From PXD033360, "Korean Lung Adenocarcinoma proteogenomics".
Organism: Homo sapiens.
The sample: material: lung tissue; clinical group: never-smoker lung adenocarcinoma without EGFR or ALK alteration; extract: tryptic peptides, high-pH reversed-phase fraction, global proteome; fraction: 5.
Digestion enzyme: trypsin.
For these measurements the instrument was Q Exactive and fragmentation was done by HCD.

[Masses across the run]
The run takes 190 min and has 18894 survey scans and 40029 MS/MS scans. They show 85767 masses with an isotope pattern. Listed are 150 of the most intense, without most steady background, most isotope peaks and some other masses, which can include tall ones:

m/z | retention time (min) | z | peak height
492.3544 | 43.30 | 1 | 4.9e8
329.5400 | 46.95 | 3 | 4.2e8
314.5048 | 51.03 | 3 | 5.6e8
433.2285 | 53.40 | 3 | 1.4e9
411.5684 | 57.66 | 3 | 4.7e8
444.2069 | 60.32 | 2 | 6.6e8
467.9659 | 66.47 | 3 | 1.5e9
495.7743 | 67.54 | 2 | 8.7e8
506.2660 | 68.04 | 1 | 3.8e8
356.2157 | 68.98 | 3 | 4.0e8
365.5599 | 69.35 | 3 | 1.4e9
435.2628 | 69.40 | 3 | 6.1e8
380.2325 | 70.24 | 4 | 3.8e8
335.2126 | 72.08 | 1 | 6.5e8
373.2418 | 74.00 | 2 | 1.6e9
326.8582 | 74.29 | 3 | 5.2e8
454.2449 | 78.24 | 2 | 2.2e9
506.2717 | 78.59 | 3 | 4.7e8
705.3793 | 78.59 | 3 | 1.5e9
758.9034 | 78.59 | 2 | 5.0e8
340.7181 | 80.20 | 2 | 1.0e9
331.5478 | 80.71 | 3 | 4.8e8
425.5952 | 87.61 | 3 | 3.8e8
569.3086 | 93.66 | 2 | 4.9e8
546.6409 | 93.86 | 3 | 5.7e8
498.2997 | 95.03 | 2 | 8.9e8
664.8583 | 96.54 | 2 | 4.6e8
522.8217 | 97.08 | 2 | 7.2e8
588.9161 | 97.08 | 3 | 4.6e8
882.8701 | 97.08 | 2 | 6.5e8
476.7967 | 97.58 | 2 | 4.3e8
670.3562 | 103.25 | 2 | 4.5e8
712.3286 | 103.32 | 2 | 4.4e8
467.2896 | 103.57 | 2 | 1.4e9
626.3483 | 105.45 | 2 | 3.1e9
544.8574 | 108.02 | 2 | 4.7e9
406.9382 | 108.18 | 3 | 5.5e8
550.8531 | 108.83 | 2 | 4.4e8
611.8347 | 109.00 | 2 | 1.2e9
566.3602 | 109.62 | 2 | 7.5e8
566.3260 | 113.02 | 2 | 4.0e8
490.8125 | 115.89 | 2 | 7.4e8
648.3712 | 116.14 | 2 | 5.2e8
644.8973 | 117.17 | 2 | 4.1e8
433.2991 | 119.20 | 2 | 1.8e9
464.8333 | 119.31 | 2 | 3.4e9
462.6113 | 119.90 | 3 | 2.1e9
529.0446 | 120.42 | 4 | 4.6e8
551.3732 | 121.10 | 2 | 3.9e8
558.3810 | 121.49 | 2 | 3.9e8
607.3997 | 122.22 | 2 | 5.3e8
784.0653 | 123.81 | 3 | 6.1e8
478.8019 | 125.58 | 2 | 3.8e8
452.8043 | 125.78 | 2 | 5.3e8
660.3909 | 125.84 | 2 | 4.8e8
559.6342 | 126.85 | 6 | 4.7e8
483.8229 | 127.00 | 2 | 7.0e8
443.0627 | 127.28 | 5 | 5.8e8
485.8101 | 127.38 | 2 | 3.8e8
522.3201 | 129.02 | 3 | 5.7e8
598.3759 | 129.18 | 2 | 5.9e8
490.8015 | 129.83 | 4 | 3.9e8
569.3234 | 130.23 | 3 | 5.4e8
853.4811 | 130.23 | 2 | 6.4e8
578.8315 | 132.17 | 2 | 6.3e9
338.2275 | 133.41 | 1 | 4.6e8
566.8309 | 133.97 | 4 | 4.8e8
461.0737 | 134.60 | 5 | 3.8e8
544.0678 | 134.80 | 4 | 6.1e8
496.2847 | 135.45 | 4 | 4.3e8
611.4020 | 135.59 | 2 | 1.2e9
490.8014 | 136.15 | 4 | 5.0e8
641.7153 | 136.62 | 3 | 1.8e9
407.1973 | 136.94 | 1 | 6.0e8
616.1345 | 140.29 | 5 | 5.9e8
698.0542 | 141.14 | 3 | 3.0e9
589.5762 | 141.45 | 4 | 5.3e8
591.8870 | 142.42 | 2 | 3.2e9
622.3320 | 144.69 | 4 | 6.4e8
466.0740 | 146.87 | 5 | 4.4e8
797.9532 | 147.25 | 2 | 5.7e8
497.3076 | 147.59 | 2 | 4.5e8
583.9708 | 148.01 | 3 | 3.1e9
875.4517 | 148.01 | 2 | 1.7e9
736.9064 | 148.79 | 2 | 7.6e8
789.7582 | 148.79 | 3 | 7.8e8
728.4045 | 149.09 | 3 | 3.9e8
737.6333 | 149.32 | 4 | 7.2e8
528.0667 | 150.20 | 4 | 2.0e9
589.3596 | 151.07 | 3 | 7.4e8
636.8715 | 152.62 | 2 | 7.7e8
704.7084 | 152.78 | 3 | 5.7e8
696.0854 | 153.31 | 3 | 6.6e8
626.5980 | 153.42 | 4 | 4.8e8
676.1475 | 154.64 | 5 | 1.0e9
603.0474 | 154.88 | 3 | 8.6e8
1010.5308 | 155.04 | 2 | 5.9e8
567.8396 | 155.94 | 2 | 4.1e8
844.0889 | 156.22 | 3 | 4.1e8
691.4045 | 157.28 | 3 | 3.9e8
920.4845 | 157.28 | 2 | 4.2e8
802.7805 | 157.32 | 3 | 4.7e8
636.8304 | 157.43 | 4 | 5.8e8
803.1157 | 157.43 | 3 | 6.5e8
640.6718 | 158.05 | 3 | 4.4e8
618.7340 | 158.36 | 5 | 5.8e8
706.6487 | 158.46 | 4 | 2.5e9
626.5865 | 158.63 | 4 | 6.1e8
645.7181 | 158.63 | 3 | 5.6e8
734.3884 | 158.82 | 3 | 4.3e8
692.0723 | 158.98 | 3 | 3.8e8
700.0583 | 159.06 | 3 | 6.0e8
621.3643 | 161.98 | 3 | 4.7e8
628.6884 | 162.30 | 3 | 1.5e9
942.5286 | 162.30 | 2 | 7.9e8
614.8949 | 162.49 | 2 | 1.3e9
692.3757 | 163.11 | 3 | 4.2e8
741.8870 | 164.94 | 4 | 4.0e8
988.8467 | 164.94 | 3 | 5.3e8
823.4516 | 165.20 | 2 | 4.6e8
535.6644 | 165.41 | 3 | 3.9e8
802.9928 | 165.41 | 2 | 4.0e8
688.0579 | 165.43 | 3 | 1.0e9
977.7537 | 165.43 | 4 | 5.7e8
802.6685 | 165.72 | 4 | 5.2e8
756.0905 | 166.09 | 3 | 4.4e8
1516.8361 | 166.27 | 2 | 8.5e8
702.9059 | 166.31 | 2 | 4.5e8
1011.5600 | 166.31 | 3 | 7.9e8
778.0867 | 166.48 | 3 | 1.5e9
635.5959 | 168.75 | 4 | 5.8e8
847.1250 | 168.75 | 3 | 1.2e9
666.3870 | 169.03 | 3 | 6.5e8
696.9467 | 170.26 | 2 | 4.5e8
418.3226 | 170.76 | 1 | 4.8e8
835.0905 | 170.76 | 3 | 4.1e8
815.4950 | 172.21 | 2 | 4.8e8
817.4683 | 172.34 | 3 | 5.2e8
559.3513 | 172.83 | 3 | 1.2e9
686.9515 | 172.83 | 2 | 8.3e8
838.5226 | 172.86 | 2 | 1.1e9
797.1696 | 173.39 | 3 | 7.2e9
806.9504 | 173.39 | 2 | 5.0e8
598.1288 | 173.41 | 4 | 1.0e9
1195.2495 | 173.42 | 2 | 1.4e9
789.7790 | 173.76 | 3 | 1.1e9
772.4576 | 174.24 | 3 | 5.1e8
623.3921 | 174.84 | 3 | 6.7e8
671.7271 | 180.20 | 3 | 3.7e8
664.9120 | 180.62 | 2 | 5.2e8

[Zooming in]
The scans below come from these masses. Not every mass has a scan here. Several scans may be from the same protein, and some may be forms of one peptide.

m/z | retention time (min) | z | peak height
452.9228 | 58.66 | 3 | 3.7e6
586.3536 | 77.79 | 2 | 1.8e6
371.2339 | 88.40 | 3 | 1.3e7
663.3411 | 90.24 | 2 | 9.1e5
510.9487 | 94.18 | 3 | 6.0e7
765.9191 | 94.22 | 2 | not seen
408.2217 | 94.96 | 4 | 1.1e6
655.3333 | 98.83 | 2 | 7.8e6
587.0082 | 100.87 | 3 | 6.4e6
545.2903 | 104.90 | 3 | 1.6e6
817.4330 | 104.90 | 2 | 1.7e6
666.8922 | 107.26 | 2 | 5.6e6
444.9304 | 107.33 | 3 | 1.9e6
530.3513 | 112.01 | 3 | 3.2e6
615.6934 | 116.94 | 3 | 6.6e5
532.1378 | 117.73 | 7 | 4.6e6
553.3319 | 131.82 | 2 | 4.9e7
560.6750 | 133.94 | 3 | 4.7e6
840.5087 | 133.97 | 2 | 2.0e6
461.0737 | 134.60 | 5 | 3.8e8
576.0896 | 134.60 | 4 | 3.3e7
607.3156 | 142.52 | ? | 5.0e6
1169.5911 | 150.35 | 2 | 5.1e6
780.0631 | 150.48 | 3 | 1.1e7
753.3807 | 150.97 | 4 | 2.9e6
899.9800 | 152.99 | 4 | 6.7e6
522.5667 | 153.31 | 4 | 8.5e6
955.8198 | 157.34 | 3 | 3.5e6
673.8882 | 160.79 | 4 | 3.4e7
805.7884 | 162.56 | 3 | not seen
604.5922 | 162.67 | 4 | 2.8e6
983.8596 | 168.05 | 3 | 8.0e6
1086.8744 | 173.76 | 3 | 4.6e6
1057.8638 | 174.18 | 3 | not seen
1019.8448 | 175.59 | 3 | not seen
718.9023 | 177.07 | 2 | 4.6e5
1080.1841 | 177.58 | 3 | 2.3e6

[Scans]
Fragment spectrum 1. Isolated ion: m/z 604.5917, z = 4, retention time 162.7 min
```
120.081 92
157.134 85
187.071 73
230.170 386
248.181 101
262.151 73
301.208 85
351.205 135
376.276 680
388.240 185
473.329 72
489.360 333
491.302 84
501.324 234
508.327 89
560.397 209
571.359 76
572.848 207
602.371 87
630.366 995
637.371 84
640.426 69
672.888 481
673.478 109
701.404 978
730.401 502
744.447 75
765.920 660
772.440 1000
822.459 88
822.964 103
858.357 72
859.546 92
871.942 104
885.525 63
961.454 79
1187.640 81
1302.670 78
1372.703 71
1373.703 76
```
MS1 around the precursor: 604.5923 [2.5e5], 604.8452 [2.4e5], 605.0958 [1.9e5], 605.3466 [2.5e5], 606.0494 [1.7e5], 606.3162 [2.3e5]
Fragment assignments:
  187.071 internal-AD
  230.170 cleaved tag
  301.208 b1+
  376.276 y1+
  388.240 b2+
  473.329 a3+
  489.360 y2+
  501.324 b3+
  508.327 y7++
  560.397 y3+
  572.848 y8++
  602.371 a4+
  630.366 b4+
  637.371 y9++
  672.888 y10++
  673.478 y4+
  701.404 b5+
  730.401 y11++
  744.447 a6+
  765.920 y12++
  772.440 b6+
  822.459 y13++
  822.964 y13++ 13C
  859.546 y6+
  871.942 b15++
  885.525 b7+
Assignment: (+229.16)-ASLEAAIADAEQ(+0.98)RGELAIK(+229.16)
P(correct): 99%
Other possibilities: n/a

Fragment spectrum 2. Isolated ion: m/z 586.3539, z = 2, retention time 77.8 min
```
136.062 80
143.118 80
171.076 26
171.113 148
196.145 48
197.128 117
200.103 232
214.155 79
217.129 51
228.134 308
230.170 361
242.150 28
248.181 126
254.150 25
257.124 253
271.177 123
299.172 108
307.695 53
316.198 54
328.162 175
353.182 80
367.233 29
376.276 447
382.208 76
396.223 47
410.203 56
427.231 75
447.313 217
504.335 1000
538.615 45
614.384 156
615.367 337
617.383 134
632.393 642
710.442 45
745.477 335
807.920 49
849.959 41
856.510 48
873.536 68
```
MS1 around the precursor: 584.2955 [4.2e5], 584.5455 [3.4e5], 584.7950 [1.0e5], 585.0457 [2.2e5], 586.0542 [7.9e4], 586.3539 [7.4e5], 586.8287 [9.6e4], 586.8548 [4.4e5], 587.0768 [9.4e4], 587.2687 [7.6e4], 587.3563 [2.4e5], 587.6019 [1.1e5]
Fragment assignments:
  143.118 a2+
  171.113 b2+
  200.103 internal-AQ
  214.155 internal-QI-CO
  228.134 b3+
  230.170 cleaved tag
  242.150 internal-QI
  257.124 internal-GAQ
  271.177 a4+
  299.172 b4+
  328.162 internal-AGAQ
  376.276 y1+
  410.203 b5-NH3+
  427.231 b5+
  447.313 y2+
  504.335 y3+
  614.384 y4-H2O+
  615.367 y4-NH3+
  632.393 y4+
  745.477 y5+
  856.510 y6-NH3+
  873.536 y6+
Assignment: VAGAQIQGAK(+229.16)
P(correct): 99%
Other possibilities: n/a

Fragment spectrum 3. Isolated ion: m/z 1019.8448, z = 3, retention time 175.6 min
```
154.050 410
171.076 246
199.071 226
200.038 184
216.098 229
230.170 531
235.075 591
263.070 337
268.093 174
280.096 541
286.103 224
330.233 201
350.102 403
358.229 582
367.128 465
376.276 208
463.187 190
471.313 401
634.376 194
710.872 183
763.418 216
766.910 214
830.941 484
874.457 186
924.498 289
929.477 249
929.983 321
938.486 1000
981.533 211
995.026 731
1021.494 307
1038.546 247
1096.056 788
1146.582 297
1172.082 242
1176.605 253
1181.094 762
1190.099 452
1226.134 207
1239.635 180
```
Fragment assignments:
  216.098 internal-QS
  230.170 cleaved tag
  235.075 internal-SM(+15.99)
  263.070 y2-H2O+
  330.233 a1+
  350.102 y3-H2O+
  358.229 b1+
  463.187 y4-H2O+
  471.313 b2+
  634.376 b3+
  763.418 b4+
  766.910 b10++
  830.941 b11++
  874.457 b12++
  929.477 b13-H2O++
  929.983 b13-H2O++ 13C
  938.486 b13++
  995.026 b14++
  1038.546 b15++
  1096.056 b16++
  1146.582 b17++
  1181.094 b18-H2O++
  1190.099 b18++
  1239.635 b19++
Assignment: (+229.16)-QLYEEEIRELQSQISDTSVVLSM(+15.99)D
P(correct): 99%
Other possibilities: n/a

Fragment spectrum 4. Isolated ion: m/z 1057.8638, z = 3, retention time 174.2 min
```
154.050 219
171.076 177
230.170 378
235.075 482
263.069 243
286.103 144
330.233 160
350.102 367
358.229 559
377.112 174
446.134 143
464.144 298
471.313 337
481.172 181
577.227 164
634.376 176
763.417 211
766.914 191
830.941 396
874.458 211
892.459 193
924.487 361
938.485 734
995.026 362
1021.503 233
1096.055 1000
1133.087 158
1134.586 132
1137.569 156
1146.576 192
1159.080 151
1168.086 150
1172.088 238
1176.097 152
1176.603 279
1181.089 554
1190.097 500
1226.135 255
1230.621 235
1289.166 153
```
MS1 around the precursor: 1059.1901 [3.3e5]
Against scan 3, this peptide measures about 114.06 Da heavier. The peaks in common include scan 3's b10++, b11++, b12++, b13++, b14++, b16++, b17++ and b18++.
Fragment assignments:
  230.170 cleaved tag
  235.075 internal-SM(+15.99)
  263.069 internal-M(+15.99)D
  330.233 a1+
  350.102 internal-SM(+15.99)D
  358.229 b1+
  377.112 y3-H2O+
  464.144 y4-H2O+
  471.313 b2+
  577.227 y5-H2O+
  634.376 b3+
  763.417 b4+
  766.914 b10++
  830.941 b11++
  874.458 b12++
  892.459 b5+
  938.485 b13++
  995.026 b14++
  1021.503 b6+
  1096.055 b16++
  1134.586 b7+
  1137.569 b17-H2O++
  1146.576 b17++
  1181.089 b18-H2O++
  1190.097 b18++
  1230.621 b19-H2O++
  1289.166 b20++
Assignment: (+229.16)-QLYEEEIRELQSQISDTSVVLSM(+15.99)DN
P(correct): 90%
Other possibilities: n/a

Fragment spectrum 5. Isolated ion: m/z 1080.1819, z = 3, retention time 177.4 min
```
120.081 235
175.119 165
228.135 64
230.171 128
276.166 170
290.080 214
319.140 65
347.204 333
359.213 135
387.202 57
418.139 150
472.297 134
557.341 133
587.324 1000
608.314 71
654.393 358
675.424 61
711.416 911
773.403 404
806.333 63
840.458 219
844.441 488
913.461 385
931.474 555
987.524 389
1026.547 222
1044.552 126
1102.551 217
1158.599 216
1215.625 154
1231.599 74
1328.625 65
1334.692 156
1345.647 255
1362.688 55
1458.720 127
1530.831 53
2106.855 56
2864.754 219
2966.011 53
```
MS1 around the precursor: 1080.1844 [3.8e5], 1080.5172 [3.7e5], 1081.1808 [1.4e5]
Fragment assignments:
  120.081 imm. F
  175.119 y1+
  228.135 internal-IN
  230.171 cleaved tag
  276.166 y2+
  290.080 internal-C(+57.02)E
  319.140 internal-NGF
  347.204 y3+
  359.213 b1+
  418.139 internal-C(+57.02)EQ
  472.297 b2+
  557.341 y5+
  587.324 b3+
  654.393 y6+
  711.416 y7+
  773.403 b4+
  840.458 y8+
  844.441 b5+
  913.461 b6-H2O+
  931.474 b6+
  987.524 y9+
  1026.547 b7-H2O+
  1044.552 b7+
  1102.551 y10+
  1158.599 b8+
  1215.625 b9+
  1231.599 y11+
  1334.692 a10+
  1345.647 y12+
  1362.688 b10+
  1458.720 y13+
Assignment: (+229.16)-ELDWASINGFC(+57.02)EQLNEDFEGPPLATR picked at isotope +1
P(correct): 95%
Other possibilities: n/a

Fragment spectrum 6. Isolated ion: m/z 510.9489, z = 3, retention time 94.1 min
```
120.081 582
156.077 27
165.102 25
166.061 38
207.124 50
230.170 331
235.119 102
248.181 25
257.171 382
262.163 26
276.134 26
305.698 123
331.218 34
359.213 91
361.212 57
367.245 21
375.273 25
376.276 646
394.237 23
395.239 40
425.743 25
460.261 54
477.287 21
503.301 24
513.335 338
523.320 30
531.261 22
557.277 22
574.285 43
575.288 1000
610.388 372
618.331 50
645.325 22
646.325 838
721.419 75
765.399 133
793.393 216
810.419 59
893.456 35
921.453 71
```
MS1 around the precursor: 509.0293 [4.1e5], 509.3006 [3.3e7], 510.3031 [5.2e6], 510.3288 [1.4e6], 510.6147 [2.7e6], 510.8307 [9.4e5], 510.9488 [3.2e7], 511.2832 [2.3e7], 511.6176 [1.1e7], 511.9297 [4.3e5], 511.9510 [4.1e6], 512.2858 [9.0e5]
Fragment assignments:
  120.081 imm. F
  207.124 internal-PH-CO
  230.170 cleaved tag
  235.119 internal-PH
  257.171 y2++
  276.134 internal-FQ
  305.698 y3++
  331.218 a1+
  359.213 b1+
  361.212 y4-NH3++
  376.276 y1+
  460.261 b2+
  513.335 y2+
  557.277 b3-H2O+
  575.288 b3+
  610.388 y3+
  618.331 a4+
  646.325 b4+
  721.419 y4-NH3+
  765.399 a5+
  793.393 b5+
  893.456 a6+
  921.453 b6+
Assignment: (+229.16)-ETDAFQPHK(+229.16)
P(correct): 99%
Other possibilities: n/a

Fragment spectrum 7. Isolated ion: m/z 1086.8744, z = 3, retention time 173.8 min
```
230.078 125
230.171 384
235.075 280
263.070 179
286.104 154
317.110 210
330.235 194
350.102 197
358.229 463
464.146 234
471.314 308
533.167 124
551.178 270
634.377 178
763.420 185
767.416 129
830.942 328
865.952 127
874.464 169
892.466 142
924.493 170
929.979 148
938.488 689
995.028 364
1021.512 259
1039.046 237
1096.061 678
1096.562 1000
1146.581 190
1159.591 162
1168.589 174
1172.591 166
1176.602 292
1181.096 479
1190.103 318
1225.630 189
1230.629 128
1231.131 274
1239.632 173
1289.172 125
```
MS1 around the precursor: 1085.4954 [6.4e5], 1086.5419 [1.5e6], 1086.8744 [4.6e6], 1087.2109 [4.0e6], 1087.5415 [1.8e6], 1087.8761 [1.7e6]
Relative to scan 4, this peptide measures about 87.03 Da heavier. Shared peaks include scan 4's b11++, b12++, b13++, b14++, b16++, b17++, b18++ and b20++.
Fragment assignments:
  230.078 internal-DN
  230.171 cleaved tag
  235.075 internal-SM(+15.99)
  263.070 internal-M(+15.99)D
  317.110 y3-H2O+
  330.235 a1+
  350.102 internal-SM(+15.99)D
  358.229 b1+
  464.146 y4-H2O+
  471.314 b2+
  551.178 y5-H2O+
  634.377 b3+
  763.420 b4+
  830.942 b11++
  865.952 b12-NH3++
  874.464 b12++
  892.466 b5+
  929.979 b13-NH3++
  938.488 b13++
  995.028 b14++
  1021.512 b6+
  1096.061 b16++
  1096.562 b16++ 13C
  1146.581 b17++
  1181.096 b18-H2O++
  1190.103 b18++
  1230.629 b19-H2O++
  1231.131 b19-NH3++
  1239.632 b19++
  1289.172 b20++
Assignment: (+229.16)-QLYEEEIRELQSQISDTSVVLSM(+15.99)DNS
P(correct): 90%
Other possibilities: n/a

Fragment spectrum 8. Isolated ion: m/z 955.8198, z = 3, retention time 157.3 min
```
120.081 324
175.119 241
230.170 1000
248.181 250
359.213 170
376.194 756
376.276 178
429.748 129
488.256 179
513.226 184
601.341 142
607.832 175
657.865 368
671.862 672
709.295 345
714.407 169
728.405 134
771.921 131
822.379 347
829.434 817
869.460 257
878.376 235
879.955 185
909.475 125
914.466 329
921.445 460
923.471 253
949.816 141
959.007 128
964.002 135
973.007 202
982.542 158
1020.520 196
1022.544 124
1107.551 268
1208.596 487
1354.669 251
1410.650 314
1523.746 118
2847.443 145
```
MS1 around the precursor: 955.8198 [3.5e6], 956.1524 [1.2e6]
Fragment assignments:
  175.119 y1+
  230.170 cleaved tag
  359.213 b1+
  376.194 y3+
  488.256 b2+
  601.341 b3+
  607.832 b8++
  671.862 b9++
  709.295 y6+
  728.405 b10++
  771.921 b11++
  822.379 y7+
  829.434 b12++
  869.460 b5-NH3+
  879.955 b13++
  914.466 b14-H2O++
  921.445 y8+
  923.471 b14++
  949.816 p-H2O+++
  964.002 b15-H2O++
  973.007 b15++
  982.542 b6-NH3+
  1020.520 y9+
  1022.544 b16++
  1107.551 y10+
  1208.596 y11+
  1410.650 y13+
  1523.746 y14+
Assignment: (+229.16)-EEIRELQSQISDTSVVLSMDNSR
P(correct): 99%
Other possibilities: n/a

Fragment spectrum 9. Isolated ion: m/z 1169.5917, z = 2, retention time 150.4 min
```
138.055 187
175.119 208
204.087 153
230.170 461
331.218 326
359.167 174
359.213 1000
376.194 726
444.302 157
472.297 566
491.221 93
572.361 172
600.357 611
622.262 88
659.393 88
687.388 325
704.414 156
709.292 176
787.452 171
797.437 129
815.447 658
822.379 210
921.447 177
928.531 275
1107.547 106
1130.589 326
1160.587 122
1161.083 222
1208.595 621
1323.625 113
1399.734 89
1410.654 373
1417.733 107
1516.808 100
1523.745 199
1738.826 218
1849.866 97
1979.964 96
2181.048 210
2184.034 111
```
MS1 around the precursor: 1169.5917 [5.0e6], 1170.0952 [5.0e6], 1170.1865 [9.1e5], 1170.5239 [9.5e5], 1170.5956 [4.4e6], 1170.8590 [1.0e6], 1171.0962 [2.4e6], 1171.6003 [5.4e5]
Relative to scan 8, this peptide measures about 527.27 Da lighter. Recurring here: that scan's y3+, y6+, y7+, y8+, y10+, y11+, y13+ and y14+.
Fragment assignments:
  175.119 y1+
  230.170 cleaved tag
  331.218 a1+
  359.167 y3-NH3+
  359.213 b1+
  376.194 y3+
  444.302 a2+
  472.297 b2+
  491.221 y4+
  572.361 a3+
  600.357 b3+
  622.262 y5+
  659.393 a4+
  687.388 b4+
  709.292 y6+
  787.452 a5+
  797.437 b5-H2O+
  815.447 b5+
  822.379 y7+
  921.447 y8+
  928.531 b6+
  1107.547 y10+
  1130.589 b8+
  1160.587 p-H2O++
  1161.083 p-NH3++
  1208.595 y11+
  1323.625 y12+
  1399.734 b11-H2O+
  1410.654 y13+
  1417.733 b11+
  1516.808 b12+
  1523.745 y14+
  1738.826 y16+
  1849.866 y17-NH3+
  1979.964 y18+
Assignment: (+229.16)-ELQSQISDTSVVLSMDNSR
P(correct): 99%
Other possibilities: n/a

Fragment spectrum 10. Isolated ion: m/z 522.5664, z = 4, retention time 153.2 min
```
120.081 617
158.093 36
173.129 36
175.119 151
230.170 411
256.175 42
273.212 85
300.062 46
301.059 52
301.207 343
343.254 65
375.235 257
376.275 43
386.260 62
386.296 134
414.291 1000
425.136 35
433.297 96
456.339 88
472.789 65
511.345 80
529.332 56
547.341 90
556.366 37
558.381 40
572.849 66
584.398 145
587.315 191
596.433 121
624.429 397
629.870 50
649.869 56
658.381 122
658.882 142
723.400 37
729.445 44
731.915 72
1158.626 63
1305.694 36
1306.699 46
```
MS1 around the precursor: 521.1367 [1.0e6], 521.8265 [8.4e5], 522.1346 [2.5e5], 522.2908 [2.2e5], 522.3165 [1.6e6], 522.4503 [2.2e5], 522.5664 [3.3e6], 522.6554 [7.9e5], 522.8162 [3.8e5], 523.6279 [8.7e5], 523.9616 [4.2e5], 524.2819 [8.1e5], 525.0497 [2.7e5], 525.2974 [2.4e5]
Fragment assignments:
  120.081 imm. F
  158.093 y1-NH3+
  175.119 y1+
  230.170 cleaved tag
  273.212 a1+
  301.207 b1+
  375.235 y3+
  386.296 a2+
  414.291 b2+
  472.789 y6++
  511.345 b3+
  529.332 y7++
  558.381 internal-SLK(+229.16)
  572.849 y8++
  587.315 y5+
  596.433 a4+
  624.429 b4+
  629.870 y9++
  649.869 y10-NH3++
  658.381 y10++
  658.882 y10++ 13C
  723.400 y11-NH3++
  731.915 y11++
Assignment: (+229.16)-AIPLFGNSLK(+229.16)PDSLR picked at isotope +1
P(correct): 99%
Other possibilities: n/a

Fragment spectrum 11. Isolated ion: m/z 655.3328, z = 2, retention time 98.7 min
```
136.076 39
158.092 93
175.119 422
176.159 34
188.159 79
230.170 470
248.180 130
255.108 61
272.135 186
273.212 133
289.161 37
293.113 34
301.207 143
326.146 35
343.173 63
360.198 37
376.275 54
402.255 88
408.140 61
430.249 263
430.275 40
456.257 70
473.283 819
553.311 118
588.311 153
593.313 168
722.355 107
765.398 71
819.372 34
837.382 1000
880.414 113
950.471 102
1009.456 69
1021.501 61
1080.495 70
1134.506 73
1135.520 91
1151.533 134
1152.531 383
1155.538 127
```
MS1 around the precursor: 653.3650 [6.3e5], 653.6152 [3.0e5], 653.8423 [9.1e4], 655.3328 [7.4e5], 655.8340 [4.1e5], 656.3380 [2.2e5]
Fragment assignments:
  136.076 imm. Y
  158.092 y1-NH3+
  175.119 y1+
  230.170 cleaved tag
  272.135 y2-NH3+
  273.212 a1+
  289.161 y2+
  293.113 internal-Q(+0.98)Y
  301.207 b1+
  343.173 y3-NH3+
  360.198 y3+
  402.255 a2+
  408.140 internal-YED
  430.249 b2+
  456.257 y4-NH3+
  473.283 y4+
  588.311 y5+
  593.313 b3+
  722.355 b4+
  819.372 b5-H2O+
  837.382 b5+
  880.414 y7+
  950.471 b6+
  1009.456 y8+
  1021.501 b7+
Assignment: (+229.16)-AQ(+0.98)YEDIANR
P(correct): 99%
Other possibilities: n/a

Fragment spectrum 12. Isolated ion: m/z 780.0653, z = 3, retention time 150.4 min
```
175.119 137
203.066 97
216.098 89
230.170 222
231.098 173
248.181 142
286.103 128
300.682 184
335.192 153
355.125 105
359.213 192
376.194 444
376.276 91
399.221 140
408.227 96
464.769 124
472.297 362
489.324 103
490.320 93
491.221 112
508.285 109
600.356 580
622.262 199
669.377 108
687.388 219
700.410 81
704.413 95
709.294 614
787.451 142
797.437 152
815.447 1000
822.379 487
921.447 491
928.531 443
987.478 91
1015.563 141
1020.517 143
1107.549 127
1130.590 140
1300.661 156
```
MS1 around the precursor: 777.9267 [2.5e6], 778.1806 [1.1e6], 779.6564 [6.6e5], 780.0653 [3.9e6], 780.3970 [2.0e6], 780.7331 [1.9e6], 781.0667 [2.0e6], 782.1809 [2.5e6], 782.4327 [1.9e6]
The same neutral mass as scan 9, in a different charge state and at about the same time. Recurring here: scan 9's y1+, y3+, y4+, y5+, y6+, y7+, y8+ and y10+.
Fragment assignments:
  175.119 y1+
  203.066 internal-SD
  216.098 internal-QS
  230.170 cleaved tag
  359.213 b1+
  376.194 y3+
  472.297 b2+
  491.221 y4+
  600.356 b3+
  622.262 y5+
  669.377 b4-H2O+
  687.388 b4+
  709.294 y6+
  787.451 a5+
  797.437 b5-H2O+
  815.447 b5+
  822.379 y7+
  921.447 y8+
  928.531 b6+
  1015.563 b7+
  1020.517 y9+
  1107.549 y10+
  1130.590 b8+
  1300.661 b10-H2O+
Assignment: (+229.16)-ELQSQISDTSVVLSMDNSR
P(correct): 99%
Other possibilities: n/a

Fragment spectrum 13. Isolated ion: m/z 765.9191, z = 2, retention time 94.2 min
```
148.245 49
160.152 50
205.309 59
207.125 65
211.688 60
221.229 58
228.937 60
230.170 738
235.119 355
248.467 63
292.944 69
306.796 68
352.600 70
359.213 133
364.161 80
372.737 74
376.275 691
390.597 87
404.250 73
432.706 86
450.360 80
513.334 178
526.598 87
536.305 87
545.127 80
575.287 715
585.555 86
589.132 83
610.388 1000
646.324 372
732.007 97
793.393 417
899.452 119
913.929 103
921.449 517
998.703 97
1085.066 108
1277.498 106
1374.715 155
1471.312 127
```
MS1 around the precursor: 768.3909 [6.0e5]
The same neutral mass as scan 6, in a different charge state and at about the same time. The peaks in common include that scan's b1+, b3+, b4+, b5+, b6+, y1+, y2+ and y3+.
Fragment assignments:
  207.125 internal-PH-CO
  230.170 cleaved tag
  235.119 internal-PH
  359.213 b1+
  376.275 y1+
  513.334 y2+
  575.287 b3+
  610.388 y3+
  646.324 b4+
  793.393 b5+
  921.449 b6+
Assignment: (+229.16)-ETDAFQPHK(+229.16)
P(correct): 99%
Other possibilities: n/a

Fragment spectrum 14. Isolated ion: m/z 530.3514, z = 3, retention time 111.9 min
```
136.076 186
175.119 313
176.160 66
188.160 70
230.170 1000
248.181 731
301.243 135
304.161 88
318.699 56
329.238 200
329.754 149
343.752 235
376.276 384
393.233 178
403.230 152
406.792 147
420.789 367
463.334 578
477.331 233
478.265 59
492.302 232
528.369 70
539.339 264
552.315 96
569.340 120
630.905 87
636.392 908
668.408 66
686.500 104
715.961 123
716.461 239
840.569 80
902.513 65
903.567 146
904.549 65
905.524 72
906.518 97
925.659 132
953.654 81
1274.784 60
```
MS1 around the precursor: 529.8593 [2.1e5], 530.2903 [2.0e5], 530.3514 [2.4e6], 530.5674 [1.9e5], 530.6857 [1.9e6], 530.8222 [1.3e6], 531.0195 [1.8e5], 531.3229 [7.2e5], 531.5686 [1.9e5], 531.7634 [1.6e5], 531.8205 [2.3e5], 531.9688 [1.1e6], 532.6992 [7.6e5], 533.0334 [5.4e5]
Fragment assignments:
  136.076 imm. Y
  230.170 cleaved tag
  301.243 a1+
  318.699 y3++
  329.238 b1+
  343.752 b2++
  376.276 y1+
  420.789 b4++
  477.331 b5++
  539.339 y2+
  630.905 y7++
  636.392 y3+
  686.500 b2+
  840.569 b4+
  925.659 a5+
  953.654 b5+
Assignment: (+229.16)-VK(+229.16)PGIPYK(+229.16)
P(correct): 99%
Other possibilities: n/a

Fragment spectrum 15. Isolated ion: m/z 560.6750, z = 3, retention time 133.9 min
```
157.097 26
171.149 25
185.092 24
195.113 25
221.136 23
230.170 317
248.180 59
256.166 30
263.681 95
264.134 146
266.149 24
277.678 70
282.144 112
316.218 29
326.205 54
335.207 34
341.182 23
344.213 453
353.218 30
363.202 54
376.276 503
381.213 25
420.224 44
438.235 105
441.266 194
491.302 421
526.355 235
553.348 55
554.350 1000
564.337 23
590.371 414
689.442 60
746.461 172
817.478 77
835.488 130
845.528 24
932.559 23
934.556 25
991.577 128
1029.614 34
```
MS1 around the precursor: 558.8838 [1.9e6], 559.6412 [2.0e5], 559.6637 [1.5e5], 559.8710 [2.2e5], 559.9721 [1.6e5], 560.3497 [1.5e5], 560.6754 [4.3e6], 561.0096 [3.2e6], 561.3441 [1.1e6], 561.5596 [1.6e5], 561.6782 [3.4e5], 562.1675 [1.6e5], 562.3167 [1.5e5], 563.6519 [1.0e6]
Fragment assignments:
  157.097 internal-VG
  185.092 internal-PS
  195.113 internal-PP
  230.170 cleaved tag
  256.166 internal-VGV
  264.134 internal-PPS-H2O
  282.144 internal-PPS
  316.218 a1+
  341.182 internal-PSVG
  344.213 b1+
  376.276 y1+
  381.213 internal-PPSV
  438.235 internal-PPSVG
  441.266 b2+
  491.302 y2+
  526.355 a3+
  554.350 b3+
  590.371 y3+
  689.442 y4+
  746.461 y5+
  817.478 b6-H2O+
  835.488 b6+
  845.528 y6+
  932.559 y7+
  934.556 b7+
  991.577 b8+
  1029.614 y8+
Assignment: (+229.16)-NPLPPSVGVVDK(+229.16)
P(correct): 99%
Other possibilities: n/a

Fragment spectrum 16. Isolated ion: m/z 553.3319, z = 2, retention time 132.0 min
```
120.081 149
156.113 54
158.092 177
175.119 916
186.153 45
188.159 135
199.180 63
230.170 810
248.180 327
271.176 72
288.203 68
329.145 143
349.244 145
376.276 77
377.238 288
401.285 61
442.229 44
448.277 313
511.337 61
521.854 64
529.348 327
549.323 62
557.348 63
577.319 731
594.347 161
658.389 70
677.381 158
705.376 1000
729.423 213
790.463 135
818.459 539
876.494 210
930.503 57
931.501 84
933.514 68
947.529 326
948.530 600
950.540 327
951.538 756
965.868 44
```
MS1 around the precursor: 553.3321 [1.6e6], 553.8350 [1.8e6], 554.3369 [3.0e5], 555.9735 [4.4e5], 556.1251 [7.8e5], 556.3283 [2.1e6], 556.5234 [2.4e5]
Fragment assignments:
  120.081 imm. F
  158.092 y1-NH3+
  175.119 y1+
  230.170 cleaved tag
  271.176 y2-NH3+
  288.203 y2+
  329.145 internal-AEQ
  349.244 a1+
  377.238 b1+
  401.285 y3+
  442.229 internal-AEQL
  448.277 b2+
  511.337 y4-H2O+
  529.348 y4+
  549.323 a3+
  577.319 b3+
  658.389 y5+
  677.381 a4+
  705.376 b4+
  729.423 y6+
  790.463 a5+
  818.459 b5+
Assignment: (+229.16)-FAEQLIR
P(correct): 99%
Other possibilities: n/a

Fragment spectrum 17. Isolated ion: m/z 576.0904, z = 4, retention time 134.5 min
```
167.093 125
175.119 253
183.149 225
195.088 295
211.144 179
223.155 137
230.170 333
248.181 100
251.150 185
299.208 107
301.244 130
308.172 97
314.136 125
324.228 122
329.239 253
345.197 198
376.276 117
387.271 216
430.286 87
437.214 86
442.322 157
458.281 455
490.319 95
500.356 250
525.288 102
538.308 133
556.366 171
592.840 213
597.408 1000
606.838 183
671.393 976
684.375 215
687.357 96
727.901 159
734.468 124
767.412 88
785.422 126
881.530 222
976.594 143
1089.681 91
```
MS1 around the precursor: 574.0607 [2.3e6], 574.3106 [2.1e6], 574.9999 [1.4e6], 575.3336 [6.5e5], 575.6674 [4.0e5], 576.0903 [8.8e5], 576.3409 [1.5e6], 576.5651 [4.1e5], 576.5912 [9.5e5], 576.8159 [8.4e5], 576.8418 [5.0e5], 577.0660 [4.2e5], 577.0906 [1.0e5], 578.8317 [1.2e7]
Fragment assignments:
  167.093 internal-HG-CO
  175.119 y1+
  183.149 internal-PI-CO
  195.088 internal-HG
  211.144 internal-PI
  223.155 internal-IH-CO
  230.170 cleaved tag
  251.150 internal-IH
  299.208 y5++
  301.244 a1+
  308.172 internal-IHG
  324.228 internal-PLL
  329.239 b1+
  387.271 y3+
  437.214 internal-GHIE
  442.322 b2+
  500.356 y4+
  538.308 b8++
  556.366 b3+
  597.408 y5+
  606.838 b9++
  671.393 b4+
  727.901 b11++
  734.468 y6+
  881.530 b6+
  976.594 y8+
  1089.681 y9+
Assignment: (+229.16)-VINDPIHGHIELHPLLVR
P(correct): 99%
Other possibilities: n/a

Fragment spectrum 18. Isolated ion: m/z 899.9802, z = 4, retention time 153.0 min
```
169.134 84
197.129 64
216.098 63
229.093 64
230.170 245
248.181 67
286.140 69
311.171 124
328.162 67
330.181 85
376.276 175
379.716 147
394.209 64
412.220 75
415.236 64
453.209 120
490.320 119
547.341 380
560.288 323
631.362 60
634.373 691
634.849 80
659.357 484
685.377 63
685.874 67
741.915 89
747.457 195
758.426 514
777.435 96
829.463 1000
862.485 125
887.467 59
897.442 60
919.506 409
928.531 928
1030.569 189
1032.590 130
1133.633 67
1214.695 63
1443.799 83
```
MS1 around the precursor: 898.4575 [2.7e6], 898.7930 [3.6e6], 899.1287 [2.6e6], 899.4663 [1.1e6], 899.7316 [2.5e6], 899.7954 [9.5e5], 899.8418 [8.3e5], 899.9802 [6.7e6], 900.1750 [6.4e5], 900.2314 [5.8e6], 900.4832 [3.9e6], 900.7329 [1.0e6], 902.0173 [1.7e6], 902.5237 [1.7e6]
Fragment assignments:
  169.134 internal-VP-CO
  197.129 internal-VP
  216.098 internal-TN
  229.093 internal-NN
  230.170 cleaved tag
  286.140 internal-LGD
  311.171 internal-PVN
  328.162 internal-VNN
  376.276 y1+
  412.220 internal-VPTN
  490.320 y2+
  547.341 y3+
  560.288 b3+
  631.362 a4+
  634.373 y4+
  659.357 b4+
  747.457 y5+
  758.426 b5+
  829.463 b6+
  862.485 y6+
  919.506 y7+
  928.531 b7+
  1032.590 y8+
  1133.633 y9+
  1443.799 y12+
Assignment: (+229.16)-SNEVVAVPTNGTVNNVAQEPVNTLGDISGNK(+229.16) picked at isotope +1
P(correct): 85%
Other possibilities: (+229.16)-SNEVVAVPTN(+0.98)GTVNNVAQEPVNTLGDISGNK(+229.16), probability 10%
The 1 Da shift has two readings: isotope or deamidation.

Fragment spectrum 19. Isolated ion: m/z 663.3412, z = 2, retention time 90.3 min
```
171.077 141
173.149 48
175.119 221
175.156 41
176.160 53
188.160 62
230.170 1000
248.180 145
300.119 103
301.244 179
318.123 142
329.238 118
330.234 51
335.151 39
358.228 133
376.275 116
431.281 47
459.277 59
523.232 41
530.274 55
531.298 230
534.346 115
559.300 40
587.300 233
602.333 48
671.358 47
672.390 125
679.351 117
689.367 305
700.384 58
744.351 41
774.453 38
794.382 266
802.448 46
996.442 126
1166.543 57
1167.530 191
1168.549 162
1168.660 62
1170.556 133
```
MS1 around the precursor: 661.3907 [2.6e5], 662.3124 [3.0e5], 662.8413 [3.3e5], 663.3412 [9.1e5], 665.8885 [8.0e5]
Fragment assignments:
  175.119 y1+
  230.170 cleaved tag
  301.244 a1+
  318.123 y2-NH3+
  329.238 b1+
  335.151 y2+
  523.232 y4+
  531.298 b3+
  602.333 b4+
  671.358 b5-H2O+
  689.367 b5+
  774.453 a6+
  794.382 y7+
  802.448 b6+
  996.442 y9+
Assignment: (+229.16)-VSDASISTC(+57.02)R picked at isotope +1
P(correct): 99%
Other possibilities: n/a

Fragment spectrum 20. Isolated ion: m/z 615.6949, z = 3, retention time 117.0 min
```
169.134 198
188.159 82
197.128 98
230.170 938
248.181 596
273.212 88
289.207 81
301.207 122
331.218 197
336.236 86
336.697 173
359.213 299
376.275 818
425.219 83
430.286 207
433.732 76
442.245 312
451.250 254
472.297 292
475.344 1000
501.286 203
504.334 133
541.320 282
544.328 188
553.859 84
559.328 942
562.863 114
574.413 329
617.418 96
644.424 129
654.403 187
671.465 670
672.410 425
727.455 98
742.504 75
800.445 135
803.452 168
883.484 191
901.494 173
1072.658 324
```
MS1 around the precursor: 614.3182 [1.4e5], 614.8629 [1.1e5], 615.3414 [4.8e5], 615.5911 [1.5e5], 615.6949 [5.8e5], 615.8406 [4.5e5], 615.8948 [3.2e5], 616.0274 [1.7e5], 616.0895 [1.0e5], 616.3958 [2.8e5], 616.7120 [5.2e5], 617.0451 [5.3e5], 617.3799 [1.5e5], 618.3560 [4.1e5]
Fragment assignments:
  230.170 cleaved tag
  331.218 b1+
  336.236 y4++
  376.275 y1+
  430.286 b2+
  475.344 y2+
  544.328 b3+
  574.413 y3+
  671.465 y4+
  742.504 y5+
  800.445 b5+
  883.484 b6-H2O+
  901.494 b6+
Assignment: (+229.16)-TVNQQTMAAPVVK(+229.16)
P(correct): 99%
Other possibilities: n/a

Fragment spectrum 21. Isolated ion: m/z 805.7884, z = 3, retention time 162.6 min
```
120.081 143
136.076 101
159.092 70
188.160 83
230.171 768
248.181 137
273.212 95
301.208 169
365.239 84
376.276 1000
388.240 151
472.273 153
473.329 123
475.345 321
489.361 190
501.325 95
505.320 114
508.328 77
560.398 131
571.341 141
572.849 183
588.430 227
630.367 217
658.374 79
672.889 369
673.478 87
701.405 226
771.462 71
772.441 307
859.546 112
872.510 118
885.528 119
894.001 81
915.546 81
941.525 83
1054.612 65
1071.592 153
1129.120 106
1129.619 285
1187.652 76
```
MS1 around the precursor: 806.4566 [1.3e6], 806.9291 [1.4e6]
The same neutral mass as scan 1, in a different charge state and at about the same time. Shared peaks include that scan's y1+, y2+, y3+, y4+, y6+, y7++, y8++ and y10++.
Fragment assignments:
  230.171 cleaved tag
  273.212 a1+
  301.208 b1+
  376.276 y1+
  388.240 b2+
  473.329 a3+
  489.361 y2+
  501.325 b3+
  508.328 y7++
  560.398 y3+
  572.849 y8++
  630.367 b4+
  672.889 y10++
  673.478 y4+
  701.405 b5+
  772.441 b6+
  859.546 y6+
  885.528 b7+
  1071.592 b9+
Assignment: (+229.16)-ASLEAAIADAEQ(+0.98)RGELAIK(+229.16)
P(correct): 95%
Other possibilities: n/a

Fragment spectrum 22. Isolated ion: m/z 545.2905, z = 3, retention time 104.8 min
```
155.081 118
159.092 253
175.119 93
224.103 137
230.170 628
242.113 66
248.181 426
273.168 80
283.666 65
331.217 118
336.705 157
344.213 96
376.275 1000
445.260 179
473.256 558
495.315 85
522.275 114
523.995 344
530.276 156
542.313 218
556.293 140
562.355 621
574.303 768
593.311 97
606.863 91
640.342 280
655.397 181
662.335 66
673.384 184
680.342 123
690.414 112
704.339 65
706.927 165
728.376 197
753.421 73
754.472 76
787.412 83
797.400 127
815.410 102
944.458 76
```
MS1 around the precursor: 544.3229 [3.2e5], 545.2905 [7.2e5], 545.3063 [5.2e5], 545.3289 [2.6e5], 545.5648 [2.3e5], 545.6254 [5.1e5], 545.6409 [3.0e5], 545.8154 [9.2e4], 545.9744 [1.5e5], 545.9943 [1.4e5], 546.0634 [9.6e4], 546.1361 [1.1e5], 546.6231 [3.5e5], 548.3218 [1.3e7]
Fragment assignments:
  155.081 internal-PG
  159.092 imm. W
  224.103 internal-PGS-H2O
  230.170 cleaved tag
  242.113 internal-PGS
  273.168 y2-NH3++
  344.213 b2+
  376.275 y1+
  445.260 a3+
  473.256 b3+
  522.275 y7-NH3++
  556.293 b4-H2O+
  562.355 y2+
  574.303 b4+
  673.384 y3-NH3+
  690.414 y3+
  728.376 b6+
  787.412 a7+
  797.400 b7-H2O+
  815.410 b7+
  944.458 b8+
Assignment: (+229.16)-GGETPGSEQWK(+229.16)
P(correct): 99%
Other possibilities: n/a

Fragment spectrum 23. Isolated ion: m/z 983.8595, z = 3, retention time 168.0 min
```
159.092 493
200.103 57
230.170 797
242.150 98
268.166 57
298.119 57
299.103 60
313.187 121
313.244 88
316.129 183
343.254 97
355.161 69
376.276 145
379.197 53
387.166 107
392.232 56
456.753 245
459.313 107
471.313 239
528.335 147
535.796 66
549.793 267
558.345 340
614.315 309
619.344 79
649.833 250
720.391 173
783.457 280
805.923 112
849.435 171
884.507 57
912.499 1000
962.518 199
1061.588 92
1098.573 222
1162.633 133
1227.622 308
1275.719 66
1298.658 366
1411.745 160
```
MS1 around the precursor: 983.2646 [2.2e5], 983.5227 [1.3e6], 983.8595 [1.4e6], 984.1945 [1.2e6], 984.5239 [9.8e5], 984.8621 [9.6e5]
Fragment assignments:
  159.092 imm. W
  200.103 internal-QA
  230.170 cleaved tag
  242.150 internal-IQ
  298.119 internal-EW-H2O
  313.187 internal-AIQ
  316.129 internal-EW
  343.254 b1+
  355.161 internal-PQE
  376.276 y1+
  387.166 internal-WEA
  459.313 y2-CH4SO+
  471.313 b2+
  558.345 b3+
  619.344 y3-CH4SO+
  720.391 y4-CH4SO+
  783.457 b5+
  849.435 y5-CH4SO+
  884.507 a6+
  912.499 b6+
  962.518 y6-CH4SO+
  1061.588 y7-CH4SO+
  1098.573 b7+
  1162.633 y8-CH4SO+
  1227.622 b8+
  1275.719 y9-CH4SO+
  1298.658 b9+
  1411.745 b10+
Assignment: (+229.16)-IQSPQEWEAIQALTVLETC(+57.02)M(+15.99)K(+229.16)
P(correct): 90%
Other possibilities: n/a

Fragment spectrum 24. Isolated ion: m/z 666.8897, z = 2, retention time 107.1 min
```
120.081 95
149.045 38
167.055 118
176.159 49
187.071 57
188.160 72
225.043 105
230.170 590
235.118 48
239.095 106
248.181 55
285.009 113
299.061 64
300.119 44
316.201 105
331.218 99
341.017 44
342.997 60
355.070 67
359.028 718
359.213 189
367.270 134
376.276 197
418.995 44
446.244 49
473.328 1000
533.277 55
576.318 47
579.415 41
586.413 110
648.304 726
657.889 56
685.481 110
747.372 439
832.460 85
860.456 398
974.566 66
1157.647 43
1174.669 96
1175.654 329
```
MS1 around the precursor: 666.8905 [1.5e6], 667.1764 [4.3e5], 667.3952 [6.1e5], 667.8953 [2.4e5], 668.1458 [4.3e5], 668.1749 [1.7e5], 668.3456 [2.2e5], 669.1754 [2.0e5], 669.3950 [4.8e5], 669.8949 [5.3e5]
Fragment assignments:
  230.170 cleaved tag
  331.218 a1+
  359.213 b1+
  376.276 y1+
  446.244 b2+
  473.328 y2+
  533.277 b3+
  586.413 y3+
  648.304 b4+
  657.889 p-H2O++
  685.481 y4+
  747.372 b5+
  832.460 a6+
  860.456 b6+
  974.566 y7+
Assignment: (+229.16)-ESSDVLPK(+229.16)
P(correct): 99%
Other possibilities: n/a

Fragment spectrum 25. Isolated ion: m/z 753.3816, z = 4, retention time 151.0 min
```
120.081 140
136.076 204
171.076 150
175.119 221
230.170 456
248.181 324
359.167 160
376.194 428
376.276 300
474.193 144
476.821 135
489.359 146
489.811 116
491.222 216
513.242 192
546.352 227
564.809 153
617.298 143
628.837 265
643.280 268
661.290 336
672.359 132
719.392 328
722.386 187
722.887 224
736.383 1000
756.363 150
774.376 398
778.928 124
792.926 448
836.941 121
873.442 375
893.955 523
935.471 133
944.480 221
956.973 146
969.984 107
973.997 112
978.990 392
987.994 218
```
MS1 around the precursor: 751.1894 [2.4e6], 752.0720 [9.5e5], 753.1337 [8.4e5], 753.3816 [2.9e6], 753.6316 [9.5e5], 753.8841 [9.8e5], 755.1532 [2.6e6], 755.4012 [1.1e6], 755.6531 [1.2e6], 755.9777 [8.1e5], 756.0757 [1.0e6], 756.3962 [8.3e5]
Relative to scan 12, this peptide measures about 672.32 Da heavier. Recurring here: scan 12's y1+, y3+ and y4+.
Fragment assignments:
  175.119 y1+
  230.170 cleaved tag
  359.167 y3-NH3+
  376.194 y3+
  474.193 y4-NH3+
  491.222 y4+
  564.809 b7++
  617.298 b3+
  628.837 b8++
  661.290 y6-CH4SO+
  672.359 b9++
  736.383 b10++
  774.376 y7-CH4SO+
  792.926 b11++
  873.442 y8-CH4SO+
  893.955 b13++
  935.471 b14-H2O++
  944.480 b14++
  978.990 b15-H2O++
  987.994 b15++
Assignment: (+229.16)-EEEIRELQSQISDTSVVLSM(+15.99)DNSR
P(correct): 90%
Other possibilities: n/a

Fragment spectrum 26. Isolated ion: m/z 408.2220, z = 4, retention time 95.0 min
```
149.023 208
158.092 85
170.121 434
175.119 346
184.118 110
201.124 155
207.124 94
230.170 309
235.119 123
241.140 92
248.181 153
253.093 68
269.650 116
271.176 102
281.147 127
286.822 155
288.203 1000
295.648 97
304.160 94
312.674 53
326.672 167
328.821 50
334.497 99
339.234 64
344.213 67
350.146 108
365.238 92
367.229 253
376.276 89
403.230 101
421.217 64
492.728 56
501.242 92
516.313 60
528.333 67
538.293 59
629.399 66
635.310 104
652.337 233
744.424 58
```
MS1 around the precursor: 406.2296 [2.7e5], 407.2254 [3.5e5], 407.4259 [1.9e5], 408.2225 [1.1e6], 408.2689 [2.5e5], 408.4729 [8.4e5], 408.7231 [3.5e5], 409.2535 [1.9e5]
Fragment assignments:
  158.092 y1-NH3+
  175.119 y1+
  184.118 b1++
  207.124 internal-PH-CO
  230.170 cleaved tag
  235.119 internal-PH
  241.140 b2++
  253.093 internal-HD
  269.650 b3++
  271.176 y2-NH3+
  288.203 y2+
  326.672 b4++
  334.497 b7+++
  339.234 a1+
  350.146 internal-PHD
  367.229 b1+
  403.230 y3+
  492.728 b7-NH3++
  501.242 b7++
  516.313 y4+
  538.293 b3+
  629.399 y5+
  635.310 b4-NH3+
  652.337 b4+
  744.424 y6+
Assignment: (+229.16)-HNGNPHDLLDIR
P(correct): 99%
Other possibilities: n/a

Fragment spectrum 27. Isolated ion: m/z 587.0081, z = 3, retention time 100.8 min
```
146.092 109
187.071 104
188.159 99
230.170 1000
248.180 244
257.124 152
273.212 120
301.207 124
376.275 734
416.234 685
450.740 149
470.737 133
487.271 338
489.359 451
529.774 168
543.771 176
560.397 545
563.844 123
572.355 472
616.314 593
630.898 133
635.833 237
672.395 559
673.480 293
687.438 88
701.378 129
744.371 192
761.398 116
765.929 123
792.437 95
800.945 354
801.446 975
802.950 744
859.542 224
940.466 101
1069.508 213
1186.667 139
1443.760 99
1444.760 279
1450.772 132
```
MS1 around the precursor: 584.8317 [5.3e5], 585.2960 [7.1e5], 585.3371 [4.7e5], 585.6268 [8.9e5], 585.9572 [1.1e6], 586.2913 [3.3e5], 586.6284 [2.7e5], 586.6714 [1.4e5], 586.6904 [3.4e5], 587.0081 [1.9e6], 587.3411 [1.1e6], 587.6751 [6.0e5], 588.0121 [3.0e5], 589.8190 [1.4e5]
Relative to scan 1, the neutral mass is about 656.34 Da lighter. The peaks in common include scan 1's b1+, y1+, y2+, y3+, y4+ and y6+. Moved by the same mass, divided by the ion's charge: scan 1's b15++ to 543.771 (b8++ here).
Fragment assignments:
  187.071 internal-DA
  230.170 cleaved tag
  273.212 a1+
  301.207 b1+
  376.275 y1+
  416.234 b2+
  450.740 b6++
  470.737 b7-NH3++
  487.271 b3+
  489.359 y2+
  543.771 b8++
  560.397 y3+
  563.844 y8-NH3++
  572.355 y8++
  616.314 b4+
  635.833 b10++
  672.395 y10++
  673.480 y4+
  744.371 b5+
  859.542 y6+
  940.466 b7-NH3+
  1069.508 b8-NH3+
Assignment: (+229.16)-ADAEQRGELAIK(+229.16)
P(correct): 70%
Other possibilities: (+229.16)-ADAEQRGELALK(+229.16), probability 25%
I/L variants: identical fragment masses.

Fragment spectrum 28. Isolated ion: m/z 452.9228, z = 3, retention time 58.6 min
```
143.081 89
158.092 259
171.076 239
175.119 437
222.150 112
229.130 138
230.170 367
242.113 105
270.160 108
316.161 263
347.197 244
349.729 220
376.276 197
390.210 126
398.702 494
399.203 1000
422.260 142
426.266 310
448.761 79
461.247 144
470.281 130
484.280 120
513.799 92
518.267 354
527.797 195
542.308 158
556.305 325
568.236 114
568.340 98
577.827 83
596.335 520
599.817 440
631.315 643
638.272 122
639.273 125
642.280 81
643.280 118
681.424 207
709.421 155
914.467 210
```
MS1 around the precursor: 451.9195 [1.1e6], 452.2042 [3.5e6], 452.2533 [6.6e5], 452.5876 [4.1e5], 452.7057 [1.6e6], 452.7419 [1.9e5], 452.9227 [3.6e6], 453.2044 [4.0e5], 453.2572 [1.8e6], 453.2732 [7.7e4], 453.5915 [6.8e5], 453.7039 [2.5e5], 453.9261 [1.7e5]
Fragment assignments: no assignments
Assignment: unassigned

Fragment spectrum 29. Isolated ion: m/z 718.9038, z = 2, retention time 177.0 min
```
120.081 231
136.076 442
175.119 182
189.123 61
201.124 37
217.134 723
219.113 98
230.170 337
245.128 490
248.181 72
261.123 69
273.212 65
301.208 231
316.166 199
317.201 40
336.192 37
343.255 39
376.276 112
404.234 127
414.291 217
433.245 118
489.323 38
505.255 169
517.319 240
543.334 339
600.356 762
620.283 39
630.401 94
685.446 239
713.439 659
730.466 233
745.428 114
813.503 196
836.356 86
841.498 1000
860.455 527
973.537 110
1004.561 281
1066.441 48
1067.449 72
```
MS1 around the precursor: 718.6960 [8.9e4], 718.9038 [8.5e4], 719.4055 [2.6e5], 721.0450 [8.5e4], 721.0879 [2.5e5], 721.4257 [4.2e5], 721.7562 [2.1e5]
Fragment assignments:
  120.081 imm. F
  136.076 imm. Y
  189.123 y2+
  217.134 internal-PF-CO
  219.113 internal-FA
  230.170 cleaved tag
  245.128 internal-PF
  261.123 internal-YP
  273.212 a1+
  301.208 b1+
  316.166 internal-PFA
  336.192 y3+
  414.291 b2+
  433.245 y4+
  543.334 b3+
  600.356 b4+
  685.446 a5+
  713.439 b5+
  813.503 a6+
  841.498 b6+
  1004.561 b7+
Assignment: (+229.16)-ALEGLQYPFAV
P(correct): 99%
Other possibilities: n/a

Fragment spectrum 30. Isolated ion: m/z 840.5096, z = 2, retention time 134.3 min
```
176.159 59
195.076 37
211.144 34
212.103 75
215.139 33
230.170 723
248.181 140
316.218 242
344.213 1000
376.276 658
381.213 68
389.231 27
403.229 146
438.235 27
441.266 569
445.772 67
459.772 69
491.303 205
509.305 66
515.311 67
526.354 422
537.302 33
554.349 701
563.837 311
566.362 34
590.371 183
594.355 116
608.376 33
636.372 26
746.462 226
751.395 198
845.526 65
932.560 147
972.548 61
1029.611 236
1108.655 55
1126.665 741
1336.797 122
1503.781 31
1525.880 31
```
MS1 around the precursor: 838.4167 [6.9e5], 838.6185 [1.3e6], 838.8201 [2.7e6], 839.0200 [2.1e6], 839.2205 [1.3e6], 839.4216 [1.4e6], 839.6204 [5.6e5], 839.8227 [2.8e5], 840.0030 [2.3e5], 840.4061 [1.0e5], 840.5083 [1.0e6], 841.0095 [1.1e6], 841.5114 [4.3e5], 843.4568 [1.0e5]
Same neutral mass as scan 15, in a different charge state and at about the same time. Shared peaks include scan 15's b3+, y1+, y2+, y3+, y5+, y6+, y7+ and y8+.
Fragment assignments:
  211.144 internal-PL
  230.170 cleaved tag
  316.218 a1+
  344.213 b1+
  376.276 y1+
  381.213 internal-PPSV
  438.235 internal-PPSVG
  441.266 b2+
  491.303 y2+
  515.311 y8++
  526.354 a3+
  537.302 internal-PPSVGV
  554.349 b3+
  563.837 y9++
  590.371 y3+
  746.462 y5+
  845.526 y6+
  932.560 y7+
  1029.611 y8+
  1108.655 y9-H2O+
  1126.665 y9+
  1336.797 y11+
Assignment: (+229.16)-NPLPPSVGVVDK(+229.16)
P(correct): 99%
Other possibilities: n/a

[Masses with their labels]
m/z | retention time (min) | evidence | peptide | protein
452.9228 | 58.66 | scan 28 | not assigned | -
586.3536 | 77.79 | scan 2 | VAGAQIQGAK(+229.16) | NNT
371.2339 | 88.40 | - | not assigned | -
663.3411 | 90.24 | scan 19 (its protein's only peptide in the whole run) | (+229.16)-VSDASISTC(+57.02)R picked at isotope +1 | ADAM28 (rests on one peptide)
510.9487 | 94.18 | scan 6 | (+229.16)-ETDAFQPHK(+229.16) | NID1
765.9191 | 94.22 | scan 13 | (+229.16)-ETDAFQPHK(+229.16) | NID1
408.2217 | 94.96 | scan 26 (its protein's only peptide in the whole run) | (+229.16)-HNGNPHDLLDIR | ENTPD4 (rests on one peptide)
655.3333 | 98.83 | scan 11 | (+229.16)-AQ(+0.98)YEDIANR | KRT8 (or a close relative)
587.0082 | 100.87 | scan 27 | (+229.16)-ADAEQRGELAIK(+229.16) (I or L uncertain) | KRT8 (or a close relative)
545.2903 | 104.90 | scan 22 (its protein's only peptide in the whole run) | (+229.16)-GGETPGSEQWK(+229.16) | SPAG9 (rests on one peptide)
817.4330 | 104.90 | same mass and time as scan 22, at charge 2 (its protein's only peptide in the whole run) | (+229.16)-GGETPGSEQWK(+229.16) | SPAG9 (rests on one peptide)
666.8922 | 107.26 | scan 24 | (+229.16)-ESSDVLPK(+229.16) | KRT8 (or a close relative)
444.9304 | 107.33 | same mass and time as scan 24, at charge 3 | (+229.16)-ESSDVLPK(+229.16) | KRT8 (or a close relative)
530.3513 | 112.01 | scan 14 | (+229.16)-VK(+229.16)PGIPYK(+229.16) | NNT
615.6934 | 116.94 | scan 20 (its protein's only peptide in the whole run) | (+229.16)-TVNQQTMAAPVVK(+229.16) | PRRC2C (rests on one peptide)
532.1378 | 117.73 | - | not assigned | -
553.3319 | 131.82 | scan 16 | (+229.16)-FAEQLIR | SAMHD1
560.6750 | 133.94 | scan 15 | (+229.16)-NPLPPSVGVVDK(+229.16) | SERBP1
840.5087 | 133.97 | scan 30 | (+229.16)-NPLPPSVGVVDK(+229.16) | SERBP1
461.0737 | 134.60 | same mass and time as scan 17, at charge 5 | (+229.16)-VINDPIHGHIELHPLLVR | SAMHD1
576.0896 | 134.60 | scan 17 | (+229.16)-VINDPIHGHIELHPLLVR | SAMHD1
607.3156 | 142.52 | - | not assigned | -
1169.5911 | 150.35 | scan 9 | (+229.16)-ELQSQISDTSVVLSMDNSR | KRT8 (or a close relative)
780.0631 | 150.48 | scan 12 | (+229.16)-ELQSQISDTSVVLSMDNSR | KRT8 (or a close relative)
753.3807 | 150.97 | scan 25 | (+229.16)-EEEIRELQSQISDTSVVLSM(+15.99)DNSR | KRT8 (or a close relative)
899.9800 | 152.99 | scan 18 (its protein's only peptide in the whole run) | (+229.16)-SNEVVAVPTNGTVNNVAQEPVNTLGDISGNK(+229.16) picked at isotope +1 | PRRC2C (rests on one peptide)
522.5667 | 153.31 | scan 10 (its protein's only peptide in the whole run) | (+229.16)-AIPLFGNSLK(+229.16)PDSLR picked at isotope +1 | AKR7A3 (rests on one peptide)
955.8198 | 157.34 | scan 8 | (+229.16)-EEIRELQSQISDTSVVLSMDNSR | KRT8 (or a close relative)
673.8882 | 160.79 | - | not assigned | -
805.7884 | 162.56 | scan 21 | (+229.16)-ASLEAAIADAEQ(+0.98)RGELAIK(+229.16) | KRT8 (or a close relative)
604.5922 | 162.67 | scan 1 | (+229.16)-ASLEAAIADAEQ(+0.98)RGELAIK(+229.16) | KRT8 (or a close relative)
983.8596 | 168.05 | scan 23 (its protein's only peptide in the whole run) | (+229.16)-IQSPQEWEAIQALTVLETC(+57.02)M(+15.99)K(+229.16) | GGA1 (rests on one peptide)
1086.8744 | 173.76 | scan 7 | (+229.16)-QLYEEEIRELQSQISDTSVVLSM(+15.99)DNS | KRT8 (or a close relative)
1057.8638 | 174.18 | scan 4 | (+229.16)-QLYEEEIRELQSQISDTSVVLSM(+15.99)DN | KRT8 (or a close relative)
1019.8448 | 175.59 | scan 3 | (+229.16)-QLYEEEIRELQSQISDTSVVLSM(+15.99)D | KRT8 (or a close relative)
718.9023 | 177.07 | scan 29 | (+229.16)-ALEGLQYPFAV | NID1
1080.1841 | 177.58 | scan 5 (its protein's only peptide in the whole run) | (+229.16)-ELDWASINGFC(+57.02)EQLNEDFEGPPLATR picked at isotope +1 | GGA1 (rests on one peptide)

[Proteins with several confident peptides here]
- Scans 1, 3, 4, 7, 8, 9, 11, 12, 21, 24, 25 and 27: 10 peptides of Keratin, type II cytoskeletal 8 (KRT8, P05787). These scans cover residues 226-252, 265-273, 329-347 and 476-483 of its 483 residues. 3 of the peptides could also come from a close relative.
- Scans 2 and 14: 2 peptides of NAD(P) transhydrogenase, mitochondrial (NNT, Q13423). These scans cover residues 48-55 and 108-117 of its 1086 residues.
- Scans 5 and 23: 2 peptides of ADP-ribosylation factor-binding protein GGA1 (GGA1, Q9UJY5). These scans cover residues 24-49 and 55-75 of its 639 residues.
- Scans 6, 13 and 29: 2 peptides of Nidogen-1 (NID1, P14543). These scans cover residues 1146-1156 and 1183-1191 of its 1247 residues.
- Scans 16 and 17: 2 peptides of Deoxynucleoside triphosphate triphosphohydrolase SAMHD1 (SAMHD1, Q9Y3Z3). These scans cover residues 117-134 and 545-551 of its 626 residues.
- Scans 18 and 20: 2 peptides of Protein PRRC2C (PRRC2C, Q9Y520). These scans cover residues 1121-1133 and 1449-1479 of its 2896 residues.